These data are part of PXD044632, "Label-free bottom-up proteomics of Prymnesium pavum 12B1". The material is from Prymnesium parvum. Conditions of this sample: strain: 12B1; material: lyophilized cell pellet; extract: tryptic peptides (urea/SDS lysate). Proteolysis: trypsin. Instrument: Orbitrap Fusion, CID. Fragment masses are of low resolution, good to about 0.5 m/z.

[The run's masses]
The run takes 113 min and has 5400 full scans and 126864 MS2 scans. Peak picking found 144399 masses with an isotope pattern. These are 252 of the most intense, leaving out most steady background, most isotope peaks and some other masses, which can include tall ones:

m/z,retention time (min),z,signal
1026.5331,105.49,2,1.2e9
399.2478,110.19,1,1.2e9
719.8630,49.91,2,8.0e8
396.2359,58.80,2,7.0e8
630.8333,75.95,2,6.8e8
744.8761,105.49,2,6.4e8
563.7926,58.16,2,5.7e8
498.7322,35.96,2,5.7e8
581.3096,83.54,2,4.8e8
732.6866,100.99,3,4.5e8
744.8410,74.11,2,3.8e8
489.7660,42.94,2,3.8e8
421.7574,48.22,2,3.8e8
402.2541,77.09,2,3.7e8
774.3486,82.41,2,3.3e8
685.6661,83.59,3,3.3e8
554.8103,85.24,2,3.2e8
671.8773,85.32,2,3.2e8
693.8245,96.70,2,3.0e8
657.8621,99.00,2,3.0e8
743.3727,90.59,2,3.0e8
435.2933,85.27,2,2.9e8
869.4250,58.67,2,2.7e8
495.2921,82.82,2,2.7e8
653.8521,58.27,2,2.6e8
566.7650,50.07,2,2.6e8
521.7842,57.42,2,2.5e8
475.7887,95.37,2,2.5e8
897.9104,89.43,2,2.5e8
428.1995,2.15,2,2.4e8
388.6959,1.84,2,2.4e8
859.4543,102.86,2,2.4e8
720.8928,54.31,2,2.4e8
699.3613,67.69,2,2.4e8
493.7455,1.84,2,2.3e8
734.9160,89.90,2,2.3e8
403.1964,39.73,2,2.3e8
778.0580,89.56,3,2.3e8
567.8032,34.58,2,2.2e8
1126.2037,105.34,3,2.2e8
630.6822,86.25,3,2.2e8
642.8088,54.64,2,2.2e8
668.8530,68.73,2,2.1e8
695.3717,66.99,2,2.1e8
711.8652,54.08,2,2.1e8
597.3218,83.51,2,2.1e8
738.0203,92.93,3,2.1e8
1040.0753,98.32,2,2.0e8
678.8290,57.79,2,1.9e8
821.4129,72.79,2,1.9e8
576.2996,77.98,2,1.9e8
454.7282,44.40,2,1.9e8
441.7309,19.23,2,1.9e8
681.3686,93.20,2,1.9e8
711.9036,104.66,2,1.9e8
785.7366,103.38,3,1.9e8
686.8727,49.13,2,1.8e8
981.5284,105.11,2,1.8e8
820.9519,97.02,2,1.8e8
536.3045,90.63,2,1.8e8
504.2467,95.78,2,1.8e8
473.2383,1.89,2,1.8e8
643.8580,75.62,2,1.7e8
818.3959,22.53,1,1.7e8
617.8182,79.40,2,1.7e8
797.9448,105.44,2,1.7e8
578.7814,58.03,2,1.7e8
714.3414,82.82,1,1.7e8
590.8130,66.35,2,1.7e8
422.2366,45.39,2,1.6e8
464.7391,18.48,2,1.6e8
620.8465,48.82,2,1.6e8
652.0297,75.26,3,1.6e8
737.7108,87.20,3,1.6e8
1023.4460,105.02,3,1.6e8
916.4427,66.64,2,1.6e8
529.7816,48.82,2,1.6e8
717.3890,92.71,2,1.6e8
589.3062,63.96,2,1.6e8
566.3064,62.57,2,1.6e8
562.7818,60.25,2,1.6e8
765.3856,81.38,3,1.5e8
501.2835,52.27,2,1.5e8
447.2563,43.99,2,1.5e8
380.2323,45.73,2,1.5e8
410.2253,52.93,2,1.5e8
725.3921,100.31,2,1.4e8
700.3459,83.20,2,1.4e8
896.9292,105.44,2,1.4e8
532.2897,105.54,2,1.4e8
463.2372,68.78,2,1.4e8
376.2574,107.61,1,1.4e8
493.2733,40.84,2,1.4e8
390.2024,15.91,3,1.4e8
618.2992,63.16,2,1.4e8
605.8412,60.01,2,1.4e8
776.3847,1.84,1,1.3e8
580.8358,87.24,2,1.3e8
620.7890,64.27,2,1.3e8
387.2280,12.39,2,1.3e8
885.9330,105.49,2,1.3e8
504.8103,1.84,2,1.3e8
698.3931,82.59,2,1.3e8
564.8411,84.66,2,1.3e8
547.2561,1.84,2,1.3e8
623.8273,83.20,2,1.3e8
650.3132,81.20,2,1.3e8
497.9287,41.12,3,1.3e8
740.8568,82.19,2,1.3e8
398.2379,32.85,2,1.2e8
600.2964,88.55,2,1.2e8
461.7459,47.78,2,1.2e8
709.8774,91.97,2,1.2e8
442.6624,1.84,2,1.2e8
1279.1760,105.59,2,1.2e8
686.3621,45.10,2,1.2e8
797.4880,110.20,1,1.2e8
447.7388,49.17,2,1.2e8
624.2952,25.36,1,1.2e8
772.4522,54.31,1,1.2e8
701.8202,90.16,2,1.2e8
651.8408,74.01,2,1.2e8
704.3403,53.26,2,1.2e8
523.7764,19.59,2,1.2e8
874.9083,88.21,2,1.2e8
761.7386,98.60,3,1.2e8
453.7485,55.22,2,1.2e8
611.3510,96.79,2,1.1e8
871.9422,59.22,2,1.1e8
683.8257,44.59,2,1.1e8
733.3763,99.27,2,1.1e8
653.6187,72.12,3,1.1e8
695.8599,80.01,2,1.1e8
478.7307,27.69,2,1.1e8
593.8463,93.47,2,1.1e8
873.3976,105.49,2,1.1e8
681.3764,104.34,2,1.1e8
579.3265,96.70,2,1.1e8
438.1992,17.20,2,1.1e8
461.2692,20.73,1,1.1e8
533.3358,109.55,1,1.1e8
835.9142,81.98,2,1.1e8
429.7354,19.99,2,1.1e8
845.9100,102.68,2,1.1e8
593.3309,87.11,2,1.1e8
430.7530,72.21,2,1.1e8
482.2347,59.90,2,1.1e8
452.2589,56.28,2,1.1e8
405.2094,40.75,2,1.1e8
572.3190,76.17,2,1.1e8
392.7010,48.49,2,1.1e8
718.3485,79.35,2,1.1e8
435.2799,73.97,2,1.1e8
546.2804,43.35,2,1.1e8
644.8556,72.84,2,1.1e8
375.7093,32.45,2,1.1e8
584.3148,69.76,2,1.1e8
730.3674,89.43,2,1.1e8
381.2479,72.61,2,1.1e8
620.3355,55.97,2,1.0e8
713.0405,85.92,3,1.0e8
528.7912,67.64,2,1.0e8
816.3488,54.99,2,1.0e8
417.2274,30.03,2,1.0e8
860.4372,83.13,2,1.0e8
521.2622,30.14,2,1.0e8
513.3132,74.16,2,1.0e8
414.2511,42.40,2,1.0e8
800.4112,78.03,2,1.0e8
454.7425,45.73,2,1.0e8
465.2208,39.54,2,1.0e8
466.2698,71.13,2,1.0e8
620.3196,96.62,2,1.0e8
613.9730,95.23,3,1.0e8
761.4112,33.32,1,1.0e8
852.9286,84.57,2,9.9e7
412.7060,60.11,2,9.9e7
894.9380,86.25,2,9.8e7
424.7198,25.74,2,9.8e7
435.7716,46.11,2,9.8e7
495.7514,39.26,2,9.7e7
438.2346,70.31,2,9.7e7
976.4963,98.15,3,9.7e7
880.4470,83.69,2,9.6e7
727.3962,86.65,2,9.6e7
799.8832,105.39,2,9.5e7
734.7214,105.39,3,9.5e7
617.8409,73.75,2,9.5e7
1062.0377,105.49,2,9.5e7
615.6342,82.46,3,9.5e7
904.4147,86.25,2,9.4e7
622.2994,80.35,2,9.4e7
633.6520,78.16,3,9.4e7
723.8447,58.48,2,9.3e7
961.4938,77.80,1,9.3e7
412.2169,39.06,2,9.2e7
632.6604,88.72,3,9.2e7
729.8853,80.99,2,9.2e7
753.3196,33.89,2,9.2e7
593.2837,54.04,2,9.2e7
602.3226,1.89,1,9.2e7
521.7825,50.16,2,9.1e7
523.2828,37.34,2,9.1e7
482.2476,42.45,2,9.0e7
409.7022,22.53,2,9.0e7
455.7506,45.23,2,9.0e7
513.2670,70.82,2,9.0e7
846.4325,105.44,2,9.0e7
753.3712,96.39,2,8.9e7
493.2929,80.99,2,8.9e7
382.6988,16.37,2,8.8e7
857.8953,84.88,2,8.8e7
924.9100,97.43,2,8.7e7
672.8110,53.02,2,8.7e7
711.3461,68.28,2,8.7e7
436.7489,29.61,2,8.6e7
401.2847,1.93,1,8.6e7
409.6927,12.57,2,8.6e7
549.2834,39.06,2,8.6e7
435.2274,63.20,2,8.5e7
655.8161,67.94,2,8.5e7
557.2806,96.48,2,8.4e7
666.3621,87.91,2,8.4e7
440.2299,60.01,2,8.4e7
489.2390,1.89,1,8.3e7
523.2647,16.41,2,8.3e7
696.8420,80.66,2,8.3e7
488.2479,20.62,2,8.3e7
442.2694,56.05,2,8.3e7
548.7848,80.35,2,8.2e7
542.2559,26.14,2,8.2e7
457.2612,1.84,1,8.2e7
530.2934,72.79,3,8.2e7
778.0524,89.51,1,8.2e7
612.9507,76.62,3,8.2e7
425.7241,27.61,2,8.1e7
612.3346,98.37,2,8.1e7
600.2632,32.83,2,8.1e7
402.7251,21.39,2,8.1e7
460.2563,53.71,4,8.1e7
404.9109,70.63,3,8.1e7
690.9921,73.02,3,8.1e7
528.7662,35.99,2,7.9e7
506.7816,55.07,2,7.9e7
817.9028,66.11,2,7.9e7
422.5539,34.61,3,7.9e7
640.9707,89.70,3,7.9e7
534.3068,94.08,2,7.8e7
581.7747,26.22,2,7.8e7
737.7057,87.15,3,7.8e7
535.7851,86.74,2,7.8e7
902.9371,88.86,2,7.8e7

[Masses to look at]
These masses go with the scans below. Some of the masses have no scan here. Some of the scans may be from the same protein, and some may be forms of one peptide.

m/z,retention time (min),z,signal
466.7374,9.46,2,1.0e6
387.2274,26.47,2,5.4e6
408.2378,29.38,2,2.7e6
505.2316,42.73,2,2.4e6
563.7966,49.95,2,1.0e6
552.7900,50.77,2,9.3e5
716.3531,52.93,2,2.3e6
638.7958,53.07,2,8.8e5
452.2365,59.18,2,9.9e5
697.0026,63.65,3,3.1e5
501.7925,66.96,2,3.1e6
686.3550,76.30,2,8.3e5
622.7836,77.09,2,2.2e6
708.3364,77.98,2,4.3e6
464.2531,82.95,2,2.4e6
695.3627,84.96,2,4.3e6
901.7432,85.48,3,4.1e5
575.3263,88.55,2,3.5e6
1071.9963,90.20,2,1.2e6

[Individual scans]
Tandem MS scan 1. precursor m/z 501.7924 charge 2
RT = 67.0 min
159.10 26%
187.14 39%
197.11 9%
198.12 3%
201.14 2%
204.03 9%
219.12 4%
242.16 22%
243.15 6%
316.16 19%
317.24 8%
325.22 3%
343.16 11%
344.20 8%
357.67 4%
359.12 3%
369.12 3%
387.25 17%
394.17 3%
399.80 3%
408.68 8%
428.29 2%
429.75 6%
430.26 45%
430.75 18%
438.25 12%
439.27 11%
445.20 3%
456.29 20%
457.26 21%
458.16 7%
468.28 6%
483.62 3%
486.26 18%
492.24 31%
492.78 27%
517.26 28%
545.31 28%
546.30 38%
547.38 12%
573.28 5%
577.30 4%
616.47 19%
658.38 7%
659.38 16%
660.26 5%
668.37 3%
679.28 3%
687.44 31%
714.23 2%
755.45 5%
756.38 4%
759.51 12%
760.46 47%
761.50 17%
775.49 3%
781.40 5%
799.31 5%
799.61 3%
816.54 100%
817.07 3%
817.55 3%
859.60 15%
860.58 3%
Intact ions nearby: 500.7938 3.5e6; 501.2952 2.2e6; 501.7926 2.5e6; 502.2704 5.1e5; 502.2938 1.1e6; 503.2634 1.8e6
Matches:
1. SVEAVSILGK (confident, 99%)
Source protein: Adenylosuccinate lyase (AB1Y20_004926, A0AB34IXG3)
Fragment assignments:
- a2, 159.10
- b2, 187.14
- y2, 204.03
- b3, 316.16
- y3, 317.24
- a4, 359.12
- b4-H2O, 369.12
- b4, 387.25
- y4, 430.26
- b5-H2O, 468.28
- b5, 486.26
- prec-H2O^2+, 492.78
- y5, 517.26
- a6, 545.31
- b6, 573.28
- y6, 616.47
- a7, 658.38
- b7-H2O, 668.37
- y7, 687.44
- b8-H2O, 781.40
- y8, 816.54

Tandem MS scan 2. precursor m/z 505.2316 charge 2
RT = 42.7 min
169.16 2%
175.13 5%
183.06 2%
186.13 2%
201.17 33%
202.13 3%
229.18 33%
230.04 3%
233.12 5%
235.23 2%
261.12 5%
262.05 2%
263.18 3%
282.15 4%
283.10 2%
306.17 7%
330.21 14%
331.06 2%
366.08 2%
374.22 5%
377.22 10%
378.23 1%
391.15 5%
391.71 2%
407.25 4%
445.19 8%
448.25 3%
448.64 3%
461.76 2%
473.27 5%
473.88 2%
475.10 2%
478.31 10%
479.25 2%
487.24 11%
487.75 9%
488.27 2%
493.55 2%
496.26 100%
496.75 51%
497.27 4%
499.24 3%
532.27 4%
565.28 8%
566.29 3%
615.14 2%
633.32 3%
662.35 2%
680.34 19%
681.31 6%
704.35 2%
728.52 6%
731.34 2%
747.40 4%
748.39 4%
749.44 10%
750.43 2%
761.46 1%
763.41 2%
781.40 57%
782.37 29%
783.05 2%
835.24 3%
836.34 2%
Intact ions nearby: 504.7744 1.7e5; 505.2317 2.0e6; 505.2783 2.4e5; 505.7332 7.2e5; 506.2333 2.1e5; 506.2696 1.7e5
Matches:
1. DLTDSTAMR (confident, 99%)
Source protein: Adenylosuccinate lyase (AB1Y20_004926, A0AB34IXG3)
Fragment assignments:
- y1, 175.13
- a2, 201.17
- b2, 229.18
- y2, 306.17
- b3, 330.21
- y3, 377.22
- y3 isotope, 378.23
- b4, 445.19
- y4, 478.31
- y4 isotope, 479.25
- prec-H2O^2+, 496.26
- b5, 532.27
- y5, 565.28
- y5 isotope, 566.29
- b6, 633.32
- y6, 680.34
- y6 isotope, 681.31
- b7, 704.35
- y7-H2O, 763.41
- y7, 781.40
- y7 isotope, 782.37

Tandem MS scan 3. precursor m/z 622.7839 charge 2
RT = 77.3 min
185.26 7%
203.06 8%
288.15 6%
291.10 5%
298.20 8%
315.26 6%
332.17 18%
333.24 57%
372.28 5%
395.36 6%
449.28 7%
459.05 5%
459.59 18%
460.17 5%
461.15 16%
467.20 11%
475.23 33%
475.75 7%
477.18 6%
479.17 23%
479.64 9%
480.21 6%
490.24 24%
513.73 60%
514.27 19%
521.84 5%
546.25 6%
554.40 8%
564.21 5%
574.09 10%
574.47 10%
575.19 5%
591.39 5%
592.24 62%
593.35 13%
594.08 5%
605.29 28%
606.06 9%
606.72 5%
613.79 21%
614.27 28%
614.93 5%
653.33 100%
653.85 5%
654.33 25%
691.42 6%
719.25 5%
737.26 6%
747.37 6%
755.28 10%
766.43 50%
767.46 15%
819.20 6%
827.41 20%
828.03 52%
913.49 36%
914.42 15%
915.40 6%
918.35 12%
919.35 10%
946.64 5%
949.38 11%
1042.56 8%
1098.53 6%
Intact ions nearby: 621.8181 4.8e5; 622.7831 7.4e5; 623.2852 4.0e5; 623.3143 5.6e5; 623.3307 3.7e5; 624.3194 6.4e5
Matches:
1. SDEFIYDVEK (confident, 99%)
Source protein: GUN4-like domain-containing protein (AB1Y20_009317, A0AB34K149)
Fragment assignments:
- b2, 203.06
- b3, 332.17
- b4-H2O, 461.15
- b4, 479.17
- y4, 490.24
- y8^2+, 521.84
- b5, 592.24
- b5 isotope, 593.35
- prec-H2O^2+, 613.79
- y5, 653.33
- b6-H2O, 737.26
- b6, 755.28
- y6, 766.43
- y6 isotope, 767.46
- y7, 913.49
- y7 isotope, 914.42
- y8, 1042.56
- b9, 1098.53

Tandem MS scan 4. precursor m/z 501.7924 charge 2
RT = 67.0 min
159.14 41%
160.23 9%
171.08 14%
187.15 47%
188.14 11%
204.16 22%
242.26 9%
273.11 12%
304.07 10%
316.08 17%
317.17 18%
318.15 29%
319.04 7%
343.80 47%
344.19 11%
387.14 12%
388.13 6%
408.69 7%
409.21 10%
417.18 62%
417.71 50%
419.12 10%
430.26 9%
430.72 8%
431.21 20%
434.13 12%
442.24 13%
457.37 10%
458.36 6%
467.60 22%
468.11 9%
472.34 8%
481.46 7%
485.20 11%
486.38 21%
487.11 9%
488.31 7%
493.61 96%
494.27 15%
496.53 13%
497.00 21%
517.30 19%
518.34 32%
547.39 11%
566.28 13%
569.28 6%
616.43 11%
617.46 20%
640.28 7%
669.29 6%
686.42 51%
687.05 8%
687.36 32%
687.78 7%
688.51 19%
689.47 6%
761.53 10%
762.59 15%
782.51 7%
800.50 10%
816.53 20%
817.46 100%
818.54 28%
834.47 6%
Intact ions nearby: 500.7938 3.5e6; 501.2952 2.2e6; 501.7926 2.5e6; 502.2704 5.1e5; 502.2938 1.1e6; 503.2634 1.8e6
Same precursor as scan 1 and at about the same time. Shared peaks include scan 1's b4, b5, y2, y3, y4, y5, y6 and y8.
Matches:
1. SVEAVSILGK (confident, 99%)
Source protein: Adenylosuccinate lyase (AB1Y20_004926, A0AB34IXG3)
Fragment assignments:
- a2, 159.14
- b2, 187.15
- y2, 204.16
- b3, 316.08
- y3, 317.17
- b4, 387.14
- y8^2+, 408.69
- y4, 430.26
- b5, 486.38
- y5, 517.30
- y6, 616.43
- b7, 686.42
- y8, 816.53

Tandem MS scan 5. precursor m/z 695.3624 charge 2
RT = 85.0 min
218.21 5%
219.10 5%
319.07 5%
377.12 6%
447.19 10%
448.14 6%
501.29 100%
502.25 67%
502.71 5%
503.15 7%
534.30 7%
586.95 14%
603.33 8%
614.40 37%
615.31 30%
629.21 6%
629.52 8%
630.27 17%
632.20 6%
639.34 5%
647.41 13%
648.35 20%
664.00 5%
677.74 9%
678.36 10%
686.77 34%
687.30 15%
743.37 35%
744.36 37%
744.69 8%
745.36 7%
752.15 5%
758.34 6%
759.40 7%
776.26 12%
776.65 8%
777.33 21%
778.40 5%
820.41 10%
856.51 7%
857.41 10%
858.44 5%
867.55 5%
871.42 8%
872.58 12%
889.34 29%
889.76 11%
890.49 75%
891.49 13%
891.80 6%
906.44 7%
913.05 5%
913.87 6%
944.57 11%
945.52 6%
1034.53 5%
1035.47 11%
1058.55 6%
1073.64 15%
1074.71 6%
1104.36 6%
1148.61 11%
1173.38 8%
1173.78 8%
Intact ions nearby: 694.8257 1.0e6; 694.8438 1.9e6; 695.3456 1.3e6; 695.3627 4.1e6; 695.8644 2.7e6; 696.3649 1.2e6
Matches:
1. AFVESLEIPADAK (confident, 99%)
Source protein: Adenylosuccinate lyase (AB1Y20_004926, A0AB34IXG3)
Fragment assignments:
- y2, 218.21
- b2, 219.10
- b4, 447.19
- y5, 501.29
- b5, 534.30
- y6, 614.40
- b6-H2O, 629.21
- b6, 647.41
- prec-H2O^2+, 686.77
- y7, 743.37
- b7-H2O, 758.34
- b7, 776.26
- y8, 856.51
- b8-H2O, 871.42
- b8, 889.34

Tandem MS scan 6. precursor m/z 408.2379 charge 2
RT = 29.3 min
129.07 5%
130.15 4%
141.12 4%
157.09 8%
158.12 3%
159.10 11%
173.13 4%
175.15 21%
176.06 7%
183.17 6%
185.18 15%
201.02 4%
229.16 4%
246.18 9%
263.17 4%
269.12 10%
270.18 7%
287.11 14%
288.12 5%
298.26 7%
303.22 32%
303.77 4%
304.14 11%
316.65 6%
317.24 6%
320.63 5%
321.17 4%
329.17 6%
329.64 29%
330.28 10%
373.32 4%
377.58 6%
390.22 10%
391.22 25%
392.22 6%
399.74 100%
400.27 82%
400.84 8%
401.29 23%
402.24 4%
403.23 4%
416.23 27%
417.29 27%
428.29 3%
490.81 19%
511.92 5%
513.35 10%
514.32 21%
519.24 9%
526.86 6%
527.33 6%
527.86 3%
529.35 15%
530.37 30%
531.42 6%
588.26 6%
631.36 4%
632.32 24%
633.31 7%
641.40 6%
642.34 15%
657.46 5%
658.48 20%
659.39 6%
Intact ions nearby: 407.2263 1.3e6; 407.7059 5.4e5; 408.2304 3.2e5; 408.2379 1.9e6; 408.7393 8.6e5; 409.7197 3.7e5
Matches:
1. GTQLLQR (likely, 75%)
Source protein: GUN4-like domain-containing protein (AB1Y20_009317, A0AB34K149), if the peptide is right
Fragment assignments:
- b2-H2O, 141.12
- y1-H2O, 157.09
- b2, 159.10
- y1, 175.15
- b3-H2O, 269.12
- b3, 287.11
- y2, 303.22
- b4, 400.27
- y3, 416.23
- b5, 513.35
- y4, 529.35
- b6, 641.40
- y5, 657.46

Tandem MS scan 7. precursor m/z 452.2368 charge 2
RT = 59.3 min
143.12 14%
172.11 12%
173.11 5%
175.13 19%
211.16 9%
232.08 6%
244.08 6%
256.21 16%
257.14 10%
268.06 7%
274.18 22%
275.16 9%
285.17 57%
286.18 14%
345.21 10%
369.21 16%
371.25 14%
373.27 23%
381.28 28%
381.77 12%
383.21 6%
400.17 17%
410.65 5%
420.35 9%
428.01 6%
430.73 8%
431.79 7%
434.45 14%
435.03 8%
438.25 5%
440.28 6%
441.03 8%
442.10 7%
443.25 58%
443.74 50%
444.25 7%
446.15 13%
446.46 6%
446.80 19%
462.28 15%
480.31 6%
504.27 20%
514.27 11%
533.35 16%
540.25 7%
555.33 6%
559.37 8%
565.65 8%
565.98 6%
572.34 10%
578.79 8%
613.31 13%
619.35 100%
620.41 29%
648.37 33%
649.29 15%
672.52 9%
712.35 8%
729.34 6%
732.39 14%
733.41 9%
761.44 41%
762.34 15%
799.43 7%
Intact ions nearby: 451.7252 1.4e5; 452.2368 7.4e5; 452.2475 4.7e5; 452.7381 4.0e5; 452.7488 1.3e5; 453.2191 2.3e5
Matches:
1. NGLDMVVR (confident, 99%)
Source protein: Serine/threonine-protein phosphatase T (AB1Y20_021018, A0AB34JIW5)
Fragment assignments:
- b2, 172.11
- y1, 175.13
- y2-H2O, 256.21
- b3-NH3, 268.06
- y2, 274.18
- b3, 285.17
- y3, 373.27
- b4-NH3, 383.21
- b4, 400.17
- prec-H2O^2+, 443.25
- y4, 504.27
- b5-NH3, 514.27
- b6-NH3, 613.31
- y5, 619.35
- y5 isotope, 620.41
- b7-NH3, 712.35
- b7, 729.34
- y6, 732.39
- y6 isotope, 733.41

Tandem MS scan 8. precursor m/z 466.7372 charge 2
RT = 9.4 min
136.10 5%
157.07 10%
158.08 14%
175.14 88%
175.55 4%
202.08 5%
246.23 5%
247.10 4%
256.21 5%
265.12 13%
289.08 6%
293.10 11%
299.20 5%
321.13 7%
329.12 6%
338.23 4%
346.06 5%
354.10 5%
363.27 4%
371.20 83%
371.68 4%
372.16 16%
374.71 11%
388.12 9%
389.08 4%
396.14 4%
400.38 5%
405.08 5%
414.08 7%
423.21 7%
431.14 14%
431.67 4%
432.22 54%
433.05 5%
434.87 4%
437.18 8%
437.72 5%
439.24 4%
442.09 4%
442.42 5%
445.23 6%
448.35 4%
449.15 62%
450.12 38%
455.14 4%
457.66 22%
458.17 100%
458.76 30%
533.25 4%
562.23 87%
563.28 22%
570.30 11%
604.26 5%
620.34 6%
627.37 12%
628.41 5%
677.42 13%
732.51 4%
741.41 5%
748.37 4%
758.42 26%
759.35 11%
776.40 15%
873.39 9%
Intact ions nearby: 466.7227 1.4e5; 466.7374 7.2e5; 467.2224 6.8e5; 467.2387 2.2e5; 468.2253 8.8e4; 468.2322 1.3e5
Matches:
1. RVDAQGMR (confident, 99%)
Source protein: Adenylosuccinate lyase (AB1Y20_004926, A0AB34IXG3)
Fragment assignments:
- y1-H2O, 157.07
- y1-NH3, 158.08
- y1, 175.14
- y4^2+, 246.23
- b2, 256.21
- y2-NH3, 289.08
- y3, 363.27
- b3, 371.20
- prec-H2O^2+, 458.17
- y5, 562.23
- y5 isotope, 563.28
- b5, 570.30
- b6, 627.37
- b6 isotope, 628.41
- y6, 677.42
- b7-NH3, 741.41
- b7, 758.42
- y7, 776.40

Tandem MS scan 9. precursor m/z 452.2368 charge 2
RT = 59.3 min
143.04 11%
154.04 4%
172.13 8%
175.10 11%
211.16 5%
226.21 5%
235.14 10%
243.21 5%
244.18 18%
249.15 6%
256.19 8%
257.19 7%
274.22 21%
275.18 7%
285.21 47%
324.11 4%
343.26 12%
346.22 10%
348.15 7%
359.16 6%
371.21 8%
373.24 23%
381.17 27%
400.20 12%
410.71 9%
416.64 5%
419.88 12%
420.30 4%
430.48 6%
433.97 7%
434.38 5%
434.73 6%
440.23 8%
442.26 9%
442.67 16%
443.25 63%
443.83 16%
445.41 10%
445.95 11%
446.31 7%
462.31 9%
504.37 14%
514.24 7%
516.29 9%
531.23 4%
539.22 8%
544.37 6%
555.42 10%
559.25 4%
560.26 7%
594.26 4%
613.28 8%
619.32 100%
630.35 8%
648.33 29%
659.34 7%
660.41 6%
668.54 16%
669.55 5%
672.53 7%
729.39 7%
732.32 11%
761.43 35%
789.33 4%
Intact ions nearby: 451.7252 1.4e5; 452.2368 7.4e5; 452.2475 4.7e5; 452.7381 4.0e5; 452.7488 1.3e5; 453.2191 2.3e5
The same precursor as scan 7 and at about the same time. The peaks in common include that scan's b4, b7, y1, y2, y3, y4, y5 and y6.
Matches:
1. NGLDMVVR (confident, 99%)
Source protein: Serine/threonine-protein phosphatase T (AB1Y20_021018, A0AB34JIW5)
Fragment assignments:
- b2-H2O, 154.04
- b2, 172.13
- y1, 175.10
- y2-H2O, 256.19
- y2, 274.22
- b3, 285.21
- y3, 373.24
- b4, 400.20
- prec-H2O^2+, 443.25
- y4, 504.37
- b5-NH3, 514.24
- b5, 531.23
- b6-NH3, 613.28
- y5, 619.32
- b6, 630.35
- b7, 729.39
- y6, 732.32

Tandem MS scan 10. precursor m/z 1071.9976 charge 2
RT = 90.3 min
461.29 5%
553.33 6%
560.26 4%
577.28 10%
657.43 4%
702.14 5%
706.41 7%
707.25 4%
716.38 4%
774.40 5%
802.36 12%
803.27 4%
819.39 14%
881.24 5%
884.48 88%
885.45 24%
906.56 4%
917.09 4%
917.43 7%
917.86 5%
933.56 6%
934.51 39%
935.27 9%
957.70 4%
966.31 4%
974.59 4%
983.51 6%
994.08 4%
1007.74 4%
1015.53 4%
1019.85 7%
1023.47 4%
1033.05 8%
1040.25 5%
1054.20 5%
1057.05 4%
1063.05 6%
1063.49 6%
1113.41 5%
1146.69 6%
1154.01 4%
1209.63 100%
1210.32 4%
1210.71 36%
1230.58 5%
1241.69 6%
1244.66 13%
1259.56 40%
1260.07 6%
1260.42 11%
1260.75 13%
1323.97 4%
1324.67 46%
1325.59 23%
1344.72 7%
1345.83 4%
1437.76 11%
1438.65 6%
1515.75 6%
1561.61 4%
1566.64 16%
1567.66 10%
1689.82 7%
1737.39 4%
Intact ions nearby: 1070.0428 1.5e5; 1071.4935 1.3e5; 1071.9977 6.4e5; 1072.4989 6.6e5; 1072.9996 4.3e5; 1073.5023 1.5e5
Matches:
1. YNEAVELDPEVPAYYTNR (confident, 99%)
Source protein: Serine/threonine-protein phosphatase T (AB1Y20_021018, A0AB34JIW5)
Fragment assignments:
- b4-NH3, 461.29
- y4, 553.33
- b5-NH3, 560.26
- b5, 577.28
- b6, 706.41
- b6 isotope, 707.25
- y5, 716.38
- b7-NH3, 802.36
- b7-NH3 isotope, 803.27
- b7, 819.39
- y7, 884.48
- y7 isotope, 885.45
- a8, 906.56
- b8-NH3, 917.43
- y16^2+, 933.56
- b8, 934.51
- y8, 983.51
- prec-H2O^2+, 1063.05
- y10, 1209.63
- b11-H2O, 1241.69
- b11, 1259.56
- y11, 1324.67
- y11 isotope, 1325.59
- y12, 1437.76
- y12 isotope, 1438.65
- y13, 1566.64
- y13 isotope, 1567.66

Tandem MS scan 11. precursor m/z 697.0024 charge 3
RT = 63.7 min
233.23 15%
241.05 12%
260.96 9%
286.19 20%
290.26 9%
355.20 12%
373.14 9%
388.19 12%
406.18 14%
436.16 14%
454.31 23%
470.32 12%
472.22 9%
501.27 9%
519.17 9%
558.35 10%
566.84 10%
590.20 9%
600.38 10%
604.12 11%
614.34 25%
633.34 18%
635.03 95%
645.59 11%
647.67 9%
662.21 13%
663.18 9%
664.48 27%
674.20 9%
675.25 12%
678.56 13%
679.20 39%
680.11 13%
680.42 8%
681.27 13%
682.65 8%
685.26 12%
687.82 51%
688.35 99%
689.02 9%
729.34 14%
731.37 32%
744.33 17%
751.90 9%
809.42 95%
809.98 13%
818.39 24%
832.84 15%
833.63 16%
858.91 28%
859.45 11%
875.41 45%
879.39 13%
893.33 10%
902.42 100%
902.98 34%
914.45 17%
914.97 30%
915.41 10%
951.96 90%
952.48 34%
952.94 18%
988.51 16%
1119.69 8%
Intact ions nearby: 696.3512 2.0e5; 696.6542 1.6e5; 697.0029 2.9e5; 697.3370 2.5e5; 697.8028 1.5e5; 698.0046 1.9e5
Matches:
1. SVVSVDDEEEEAVVRPSSR (probable, 90%)
Source protein: Uncharacterized protein (AB1Y20_003593, A0AB34J7D2)
Fragment assignments:
- b3, 286.19
- b4-H2O, 355.20
- b4, 373.14
- b5-H2O, 454.31
- b5, 472.22
- y17^3+, 635.03
- b12^2+, 645.59
- b14^2+, 744.33
- y13^2+, 751.90
- y14^2+, 809.42
- y15^2+, 858.91
- y16^2+, 902.42
- b17^2+, 914.45
- y17^2+, 951.96

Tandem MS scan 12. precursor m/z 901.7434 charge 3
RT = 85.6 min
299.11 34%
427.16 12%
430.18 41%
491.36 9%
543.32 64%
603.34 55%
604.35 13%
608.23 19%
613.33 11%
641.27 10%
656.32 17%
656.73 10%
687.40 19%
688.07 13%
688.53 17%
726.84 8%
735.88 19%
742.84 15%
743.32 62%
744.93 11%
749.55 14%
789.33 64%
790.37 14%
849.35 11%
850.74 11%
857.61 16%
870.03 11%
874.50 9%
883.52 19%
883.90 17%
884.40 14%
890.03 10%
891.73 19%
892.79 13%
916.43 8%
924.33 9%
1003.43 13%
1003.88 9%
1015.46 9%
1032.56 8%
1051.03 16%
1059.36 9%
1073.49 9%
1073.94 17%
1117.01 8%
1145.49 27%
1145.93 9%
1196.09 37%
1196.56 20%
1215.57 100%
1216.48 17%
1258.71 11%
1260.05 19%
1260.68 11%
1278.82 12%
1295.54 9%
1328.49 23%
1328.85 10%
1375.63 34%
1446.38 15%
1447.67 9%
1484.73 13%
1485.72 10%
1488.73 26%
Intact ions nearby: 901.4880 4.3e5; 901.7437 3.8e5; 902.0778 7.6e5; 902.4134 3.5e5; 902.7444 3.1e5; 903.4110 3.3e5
Matches:
1. IAGATGSYQAHTVAC(+57.02)PDVDWPEMAR (confident, 99%)
Source protein: Adenylosuccinate lyase (AB1Y20_004926, A0AB34IXG3)
Fragment assignments:
- y5, 603.34
- y5 isotope, 604.35
- b15-H2O^2+, 735.88
- b15^2+, 744.93
- y6, 789.33
- y6 isotope, 790.37
- b9, 849.35
- y8, 1003.43
- b20^2+, 1051.03
- y18^2+, 1073.49
- y19^2+, 1117.01
- y20^2+, 1145.49
- y21^2+, 1196.09
- y10, 1215.57
- y10 isotope, 1216.48
- y23^2+, 1260.05
- y24^2+, 1295.54
- y11, 1375.63
- b15, 1488.73

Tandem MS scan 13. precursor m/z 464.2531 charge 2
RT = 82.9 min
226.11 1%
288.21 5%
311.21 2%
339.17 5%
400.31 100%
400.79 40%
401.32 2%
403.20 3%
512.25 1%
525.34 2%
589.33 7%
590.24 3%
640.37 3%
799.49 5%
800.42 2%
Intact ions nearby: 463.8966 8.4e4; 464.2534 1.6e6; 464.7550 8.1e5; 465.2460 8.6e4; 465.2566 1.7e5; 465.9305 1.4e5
Matches:
1. GAPIWDLR (confident, 99%)
Source protein: Uncharacterized protein (AB1Y20_013119, A0AB34IMN3)
Fragment assignments:
- b3, 226.11
- y2, 288.21
- b4, 339.17
- y6^2+, 400.31
- y3, 403.20
- b5, 525.34
- y4, 589.33
- y4 isotope, 590.24
- b6, 640.37
- y6, 799.49
- y6 isotope, 800.42

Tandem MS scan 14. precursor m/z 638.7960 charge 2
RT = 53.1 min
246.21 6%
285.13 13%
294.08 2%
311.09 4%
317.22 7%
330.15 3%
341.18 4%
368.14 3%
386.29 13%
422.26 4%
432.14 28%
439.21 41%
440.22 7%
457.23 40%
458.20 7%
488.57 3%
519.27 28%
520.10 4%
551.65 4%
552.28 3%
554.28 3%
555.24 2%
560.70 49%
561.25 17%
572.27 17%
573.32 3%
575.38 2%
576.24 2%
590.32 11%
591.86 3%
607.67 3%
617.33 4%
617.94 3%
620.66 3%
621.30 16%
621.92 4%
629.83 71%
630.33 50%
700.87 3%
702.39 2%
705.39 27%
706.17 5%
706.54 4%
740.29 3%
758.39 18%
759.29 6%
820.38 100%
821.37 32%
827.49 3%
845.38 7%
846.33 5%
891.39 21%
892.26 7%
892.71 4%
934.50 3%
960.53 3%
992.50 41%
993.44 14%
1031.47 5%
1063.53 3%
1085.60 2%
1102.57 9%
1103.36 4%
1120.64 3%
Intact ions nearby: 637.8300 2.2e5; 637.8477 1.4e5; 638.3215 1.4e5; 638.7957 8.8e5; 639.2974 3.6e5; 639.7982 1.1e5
Matches:
1. GVQTADWSDAAR (confident, 99%)
Source protein: Nuclear pore complex NUP2/50/61 domain-containing protein (AB1Y20_017641, A0AB34JLU4)
Fragment assignments:
- y2, 246.21
- b3, 285.13
- y3, 317.22
- b4-H2O, 368.14
- b4, 386.29
- y4, 432.14
- b5-H2O, 439.21
- b5, 457.23
- b5 isotope, 458.20
- y5, 519.27
- y5 isotope, 520.10
- b6-H2O, 554.28
- y10^2+, 560.70
- b6, 572.27
- b6 isotope, 573.32
- prec-H2O^2+, 629.83
- y6, 705.39
- b7-H2O, 740.29
- b7, 758.39
- b7 isotope, 759.29
- y7, 820.38
- y7 isotope, 821.37
- b8, 845.38
- y8, 891.39
- y8 isotope, 892.26
- b9, 960.53
- y9, 992.50
- y9 isotope, 993.44
- b10, 1031.47
- b11, 1102.57
- y10, 1120.64

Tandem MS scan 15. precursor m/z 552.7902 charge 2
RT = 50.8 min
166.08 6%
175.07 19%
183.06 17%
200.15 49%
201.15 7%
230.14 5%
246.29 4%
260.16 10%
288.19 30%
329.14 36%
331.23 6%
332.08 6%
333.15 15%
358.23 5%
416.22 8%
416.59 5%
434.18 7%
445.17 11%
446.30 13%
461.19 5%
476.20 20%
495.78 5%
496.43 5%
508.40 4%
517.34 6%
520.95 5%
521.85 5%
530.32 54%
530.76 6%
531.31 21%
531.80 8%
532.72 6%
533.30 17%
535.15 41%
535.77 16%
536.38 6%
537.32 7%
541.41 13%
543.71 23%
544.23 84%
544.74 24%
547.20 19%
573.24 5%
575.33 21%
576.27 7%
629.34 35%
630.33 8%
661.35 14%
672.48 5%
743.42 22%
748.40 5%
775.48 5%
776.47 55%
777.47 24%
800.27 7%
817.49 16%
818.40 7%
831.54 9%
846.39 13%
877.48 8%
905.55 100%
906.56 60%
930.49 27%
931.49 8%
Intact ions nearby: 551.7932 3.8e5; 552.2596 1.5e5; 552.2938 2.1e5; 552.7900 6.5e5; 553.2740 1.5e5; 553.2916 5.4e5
Matches:
1. AQEFVNQIR (confident, 99%)
Source protein: Nuclear pore complex NUP2/50/61 domain-containing protein (AB1Y20_017641, A0AB34JLU4)
Fragment assignments:
- y1, 175.07
- b2-NH3, 183.06
- b2, 200.15
- y2, 288.19
- b3, 329.14
- y3, 416.22
- b4, 476.20
- y8^2+, 517.34
- y4, 530.32
- prec-H2O^2+, 544.23
- b5, 575.33
- b5 isotope, 576.27
- y5, 629.34
- y5 isotope, 630.33
- a6, 661.35
- y6, 776.47
- y6 isotope, 777.47
- b7, 817.49
- b7 isotope, 818.40
- y7, 905.55
- y7 isotope, 906.56
- b8, 930.49
- b8 isotope, 931.49

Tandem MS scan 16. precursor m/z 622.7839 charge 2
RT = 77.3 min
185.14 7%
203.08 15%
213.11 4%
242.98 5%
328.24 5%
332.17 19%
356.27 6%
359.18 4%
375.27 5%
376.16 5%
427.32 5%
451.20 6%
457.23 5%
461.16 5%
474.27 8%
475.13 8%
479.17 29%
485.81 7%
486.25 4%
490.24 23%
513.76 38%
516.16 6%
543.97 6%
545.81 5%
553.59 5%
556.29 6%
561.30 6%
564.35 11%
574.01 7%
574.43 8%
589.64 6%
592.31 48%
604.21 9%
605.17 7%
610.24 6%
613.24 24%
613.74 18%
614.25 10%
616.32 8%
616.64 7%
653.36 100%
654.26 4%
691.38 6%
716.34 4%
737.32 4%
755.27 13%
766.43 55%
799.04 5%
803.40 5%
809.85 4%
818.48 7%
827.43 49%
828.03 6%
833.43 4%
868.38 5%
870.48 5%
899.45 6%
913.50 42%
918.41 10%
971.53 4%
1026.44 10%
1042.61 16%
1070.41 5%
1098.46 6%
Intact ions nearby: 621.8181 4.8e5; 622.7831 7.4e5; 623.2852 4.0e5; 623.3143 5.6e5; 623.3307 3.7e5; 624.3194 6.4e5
Same precursor as scan 3 and at about the same time. Shared peaks include that scan's b5, b6, b9, y4, y5, y6, y7 and y8.
Matches:
1. SDEFIYDVEK (confident, 99%)
Source protein: GUN4-like domain-containing protein (AB1Y20_009317, A0AB34K149)
Fragment assignments:
- b2-H2O, 185.14
- b2, 203.08
- b3, 332.17
- y3, 375.27
- a4, 451.20
- y7^2+, 457.23
- b4-H2O, 461.16
- b4, 479.17
- y4, 490.24
- a5, 564.35
- b5, 592.31
- prec-H2O^2+, 613.74
- y5, 653.36
- y5 isotope, 654.26
- b6-H2O, 737.32
- b6, 755.27
- y6, 766.43
- b7, 870.48
- y7, 913.50
- y8, 1042.61
- b9, 1098.46

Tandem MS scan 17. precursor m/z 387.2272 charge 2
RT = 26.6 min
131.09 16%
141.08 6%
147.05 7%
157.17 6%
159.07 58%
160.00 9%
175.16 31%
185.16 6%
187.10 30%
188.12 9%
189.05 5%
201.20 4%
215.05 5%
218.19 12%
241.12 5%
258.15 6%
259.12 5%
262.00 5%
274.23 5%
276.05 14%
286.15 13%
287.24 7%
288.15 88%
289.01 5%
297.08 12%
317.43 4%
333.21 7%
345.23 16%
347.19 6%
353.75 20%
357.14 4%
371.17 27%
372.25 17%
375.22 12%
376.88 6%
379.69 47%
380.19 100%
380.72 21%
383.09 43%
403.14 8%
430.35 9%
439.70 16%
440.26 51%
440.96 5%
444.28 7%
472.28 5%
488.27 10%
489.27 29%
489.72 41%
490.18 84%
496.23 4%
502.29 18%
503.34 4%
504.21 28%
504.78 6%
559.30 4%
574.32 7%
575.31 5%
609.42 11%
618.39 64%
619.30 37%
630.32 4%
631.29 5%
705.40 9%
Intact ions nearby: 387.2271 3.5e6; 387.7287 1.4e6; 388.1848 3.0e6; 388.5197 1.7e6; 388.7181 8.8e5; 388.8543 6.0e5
Matches:
1. GTVLEVR (possible, 50%)
Source protein: Uncharacterized protein (AB1Y20_004094, A0AB34J9I9), if the peptide is right
Fragment assignments:
- a2, 131.09
- b2-H2O, 141.08
- y1-H2O, 157.17
- b2, 159.07
- y1, 175.16
- b3, 258.15
- y2, 274.23
- b4, 371.17
- y3, 403.14
- a5, 472.28

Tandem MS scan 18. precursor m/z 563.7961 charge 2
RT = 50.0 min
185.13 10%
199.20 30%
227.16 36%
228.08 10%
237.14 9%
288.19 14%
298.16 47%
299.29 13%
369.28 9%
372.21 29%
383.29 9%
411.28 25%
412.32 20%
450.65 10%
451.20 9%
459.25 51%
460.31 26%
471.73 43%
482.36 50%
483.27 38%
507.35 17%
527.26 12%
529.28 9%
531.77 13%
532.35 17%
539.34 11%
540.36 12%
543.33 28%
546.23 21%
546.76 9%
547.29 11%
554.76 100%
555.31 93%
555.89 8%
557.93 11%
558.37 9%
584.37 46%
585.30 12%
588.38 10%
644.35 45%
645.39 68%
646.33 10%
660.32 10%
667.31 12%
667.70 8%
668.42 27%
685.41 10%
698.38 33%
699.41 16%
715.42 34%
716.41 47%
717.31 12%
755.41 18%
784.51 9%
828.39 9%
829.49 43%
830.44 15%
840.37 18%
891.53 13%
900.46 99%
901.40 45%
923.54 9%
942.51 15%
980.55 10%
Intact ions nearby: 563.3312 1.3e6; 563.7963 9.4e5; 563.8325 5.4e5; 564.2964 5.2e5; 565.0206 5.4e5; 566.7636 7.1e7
Matches:
1. LIAMNPDPQK (confident, 99%)
Source protein: Uncharacterized protein (AB1Y20_013119, A0AB34IMN3)
Fragment assignments:
- a2, 199.20
- b2, 227.16
- b3, 298.16
- y3, 372.21
- b4-H2O, 411.28
- y9^2+, 507.35
- b5, 543.33
- prec-H2O^2+, 554.76
- y5, 584.37
- y5 isotope, 585.30
- y6, 698.38
- y6 isotope, 699.41
- b7, 755.41
- y7, 829.49
- y7 isotope, 830.44
- y8, 900.46
- y8 isotope, 901.40
- b9, 980.55

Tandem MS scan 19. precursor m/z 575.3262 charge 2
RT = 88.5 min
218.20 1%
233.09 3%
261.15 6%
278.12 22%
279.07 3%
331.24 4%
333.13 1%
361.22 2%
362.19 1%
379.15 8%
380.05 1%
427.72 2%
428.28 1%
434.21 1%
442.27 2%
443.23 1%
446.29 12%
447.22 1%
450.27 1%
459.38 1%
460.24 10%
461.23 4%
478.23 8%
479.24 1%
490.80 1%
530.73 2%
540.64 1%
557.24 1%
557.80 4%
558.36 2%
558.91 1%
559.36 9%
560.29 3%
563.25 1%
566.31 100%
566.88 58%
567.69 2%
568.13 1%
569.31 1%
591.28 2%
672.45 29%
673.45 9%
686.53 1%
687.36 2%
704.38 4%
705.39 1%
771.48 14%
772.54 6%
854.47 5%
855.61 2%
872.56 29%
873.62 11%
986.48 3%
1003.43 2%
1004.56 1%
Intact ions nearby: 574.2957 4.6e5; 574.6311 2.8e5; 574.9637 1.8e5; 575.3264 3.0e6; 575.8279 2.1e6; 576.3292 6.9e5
Matches:
1. YNTVLLDLAK (confident, 99%)
Source protein: Adenylosuccinate lyase (AB1Y20_004926, A0AB34IXG3)
Fragment assignments:
- b2-NH3, 261.15
- b2, 278.12
- y3, 331.24
- b3, 379.15
- b3 isotope, 380.05
- y4, 446.29
- y4 isotope, 447.22
- b4-H2O, 460.24
- b4, 478.23
- b4 isotope, 479.24
- y5, 559.36
- y5 isotope, 560.29
- prec-H2O^2+, 566.31
- y6, 672.45
- y6 isotope, 673.45
- b6-NH3, 687.36
- b6, 704.38
- b6 isotope, 705.39
- y7, 771.48
- y7 isotope, 772.54
- y8-H2O, 854.47
- y8, 872.56
- y8 isotope, 873.62
- b9-NH3, 986.48

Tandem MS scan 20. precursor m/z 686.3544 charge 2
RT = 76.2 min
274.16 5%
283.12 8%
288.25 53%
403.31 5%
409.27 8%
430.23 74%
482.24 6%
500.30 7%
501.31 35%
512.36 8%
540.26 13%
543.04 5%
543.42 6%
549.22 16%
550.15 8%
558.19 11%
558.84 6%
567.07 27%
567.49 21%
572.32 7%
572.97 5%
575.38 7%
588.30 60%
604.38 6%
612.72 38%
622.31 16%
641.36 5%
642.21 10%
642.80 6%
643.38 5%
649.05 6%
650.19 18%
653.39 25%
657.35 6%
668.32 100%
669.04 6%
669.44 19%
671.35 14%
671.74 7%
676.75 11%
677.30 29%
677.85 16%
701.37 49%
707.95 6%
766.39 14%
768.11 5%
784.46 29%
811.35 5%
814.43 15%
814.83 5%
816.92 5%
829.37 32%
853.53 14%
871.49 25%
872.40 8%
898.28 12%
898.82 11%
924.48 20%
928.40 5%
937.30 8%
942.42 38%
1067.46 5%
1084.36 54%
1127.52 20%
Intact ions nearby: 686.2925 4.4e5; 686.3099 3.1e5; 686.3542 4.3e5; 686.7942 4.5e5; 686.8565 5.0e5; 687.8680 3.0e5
Matches:
1. EGEELLLSAPSAR (confident, 99%)
Source protein: GST N-terminal domain-containing protein (AB1Y20_022411, A0AB34JGU6)
Fragment assignments:
- a3, 288.25
- y4, 430.23
- y5, 501.31
- b5-H2O, 540.26
- b5, 558.19
- y6, 588.30
- y12^2+, 622.31
- b6-H2O, 653.39
- b6, 671.35
- prec-H2O^2+, 677.30
- y7, 701.37
- b7-H2O, 766.39
- b7, 784.46
- y8, 814.43
- b8, 871.49
- b8 isotope, 872.40
- b9-H2O, 924.48
- b9, 942.42

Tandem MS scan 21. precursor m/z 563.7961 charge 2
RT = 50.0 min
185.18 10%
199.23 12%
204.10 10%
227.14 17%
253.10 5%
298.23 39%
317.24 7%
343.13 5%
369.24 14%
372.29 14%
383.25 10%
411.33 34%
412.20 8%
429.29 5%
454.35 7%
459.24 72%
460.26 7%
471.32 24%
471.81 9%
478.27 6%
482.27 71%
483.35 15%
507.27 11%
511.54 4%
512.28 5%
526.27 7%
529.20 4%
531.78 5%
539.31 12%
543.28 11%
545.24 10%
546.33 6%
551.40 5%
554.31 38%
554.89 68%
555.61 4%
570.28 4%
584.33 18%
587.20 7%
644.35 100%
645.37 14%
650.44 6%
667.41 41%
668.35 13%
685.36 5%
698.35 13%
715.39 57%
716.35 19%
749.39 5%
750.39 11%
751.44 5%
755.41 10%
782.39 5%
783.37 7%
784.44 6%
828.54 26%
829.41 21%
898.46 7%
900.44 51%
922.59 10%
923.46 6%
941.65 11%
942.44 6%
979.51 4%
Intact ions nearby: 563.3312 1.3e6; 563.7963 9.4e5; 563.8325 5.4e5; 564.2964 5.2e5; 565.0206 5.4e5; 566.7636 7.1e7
The same precursor as scan 18 and at about the same time. The peaks in common include that scan's b5, b7, y3, y5, y6, y7, y8 and y9^2+.
Matches:
1. LIAMNPDPQK (confident, 99%)
Source protein: Uncharacterized protein (AB1Y20_013119, A0AB34IMN3)
Fragment assignments:
- a2, 199.23
- b2, 227.14
- b3, 298.23
- y3, 372.29
- b4-H2O, 411.33
- b4-H2O isotope, 412.20
- b4, 429.29
- y9^2+, 507.27
- b5-NH3, 526.27
- b5, 543.28
- prec-H2O^2+, 554.89
- y5, 584.33
- y6, 698.35
- b7, 755.41
- y7, 829.41
- y8, 900.44

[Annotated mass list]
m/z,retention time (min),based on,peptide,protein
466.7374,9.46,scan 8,RVDAQGMR,Adenylosuccinate lyase (A0AB34IXG3)
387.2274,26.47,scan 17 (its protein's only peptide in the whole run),GTVLEVR (only a guess),"Uncharacterized protein (A0AB34J9I9), if the peptide is right (rests on one peptide)"
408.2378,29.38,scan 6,GTQLLQR (uncertain),"GUN4-like domain-containing protein (A0AB34K149), if the peptide is right"
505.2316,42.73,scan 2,DLTDSTAMR,Adenylosuccinate lyase (A0AB34IXG3)
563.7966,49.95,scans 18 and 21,LIAMNPDPQK,Uncharacterized protein (A0AB34IMN3)
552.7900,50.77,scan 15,AQEFVNQIR,Nuclear pore complex NUP2/50/61 domain-containing protein (A0AB34JLU4)
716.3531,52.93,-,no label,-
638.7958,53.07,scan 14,GVQTADWSDAAR,Nuclear pore complex NUP2/50/61 domain-containing protein (A0AB34JLU4)
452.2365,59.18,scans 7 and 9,NGLDMVVR,Serine/threonine-protein phosphatase T (A0AB34JIW5)
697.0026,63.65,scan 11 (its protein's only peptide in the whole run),SVVSVDDEEEEAVVRPSSR,Uncharacterized protein (A0AB34J7D2) (rests on one peptide)
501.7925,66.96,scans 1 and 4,SVEAVSILGK,Adenylosuccinate lyase (A0AB34IXG3)
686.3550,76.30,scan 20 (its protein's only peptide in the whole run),EGEELLLSAPSAR,GST N-terminal domain-containing protein (A0AB34JGU6) (rests on one peptide)
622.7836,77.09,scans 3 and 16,SDEFIYDVEK,GUN4-like domain-containing protein (A0AB34K149)
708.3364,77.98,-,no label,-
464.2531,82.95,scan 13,GAPIWDLR,Uncharacterized protein (A0AB34IMN3)
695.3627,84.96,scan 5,AFVESLEIPADAK,Adenylosuccinate lyase (A0AB34IXG3)
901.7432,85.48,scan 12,IAGATGSYQAHTVAC(+57.02)PDVDWPEMAR,Adenylosuccinate lyase (A0AB34IXG3)
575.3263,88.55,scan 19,YNTVLLDLAK,Adenylosuccinate lyase (A0AB34IXG3)
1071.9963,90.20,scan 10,YNEAVELDPEVPAYYTNR,Serine/threonine-protein phosphatase T (A0AB34JIW5)

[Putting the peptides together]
- Scans 1, 2, 4, 5, 8, 12 and 19: 6 peptides of Adenylosuccinate lyase (AB1Y20_004926, A0AB34IXG3). These scans cover residues 200-234, 267-276, 339-347 and 416-436 of its 458 residues.
- Scans 7, 9 and 10: 2 peptides of Serine/threonine-protein phosphatase T (AB1Y20_021018, A0AB34JIW5). These scans cover residues 33-50 and 400-407 of its 480 residues.
- Scans 13, 18 and 21: 2 peptides of Uncharacterized protein (AB1Y20_013119, A0AB34IMN3). These scans cover residues 50-57 and 197-206 of its 210 residues.
- Scans 14 and 15: 2 peptides of Nuclear pore complex NUP2/50/61 domain-containing protein (AB1Y20_017641, A0AB34JLU4). These scans cover residues 293-304 and 518-526 of its 532 residues.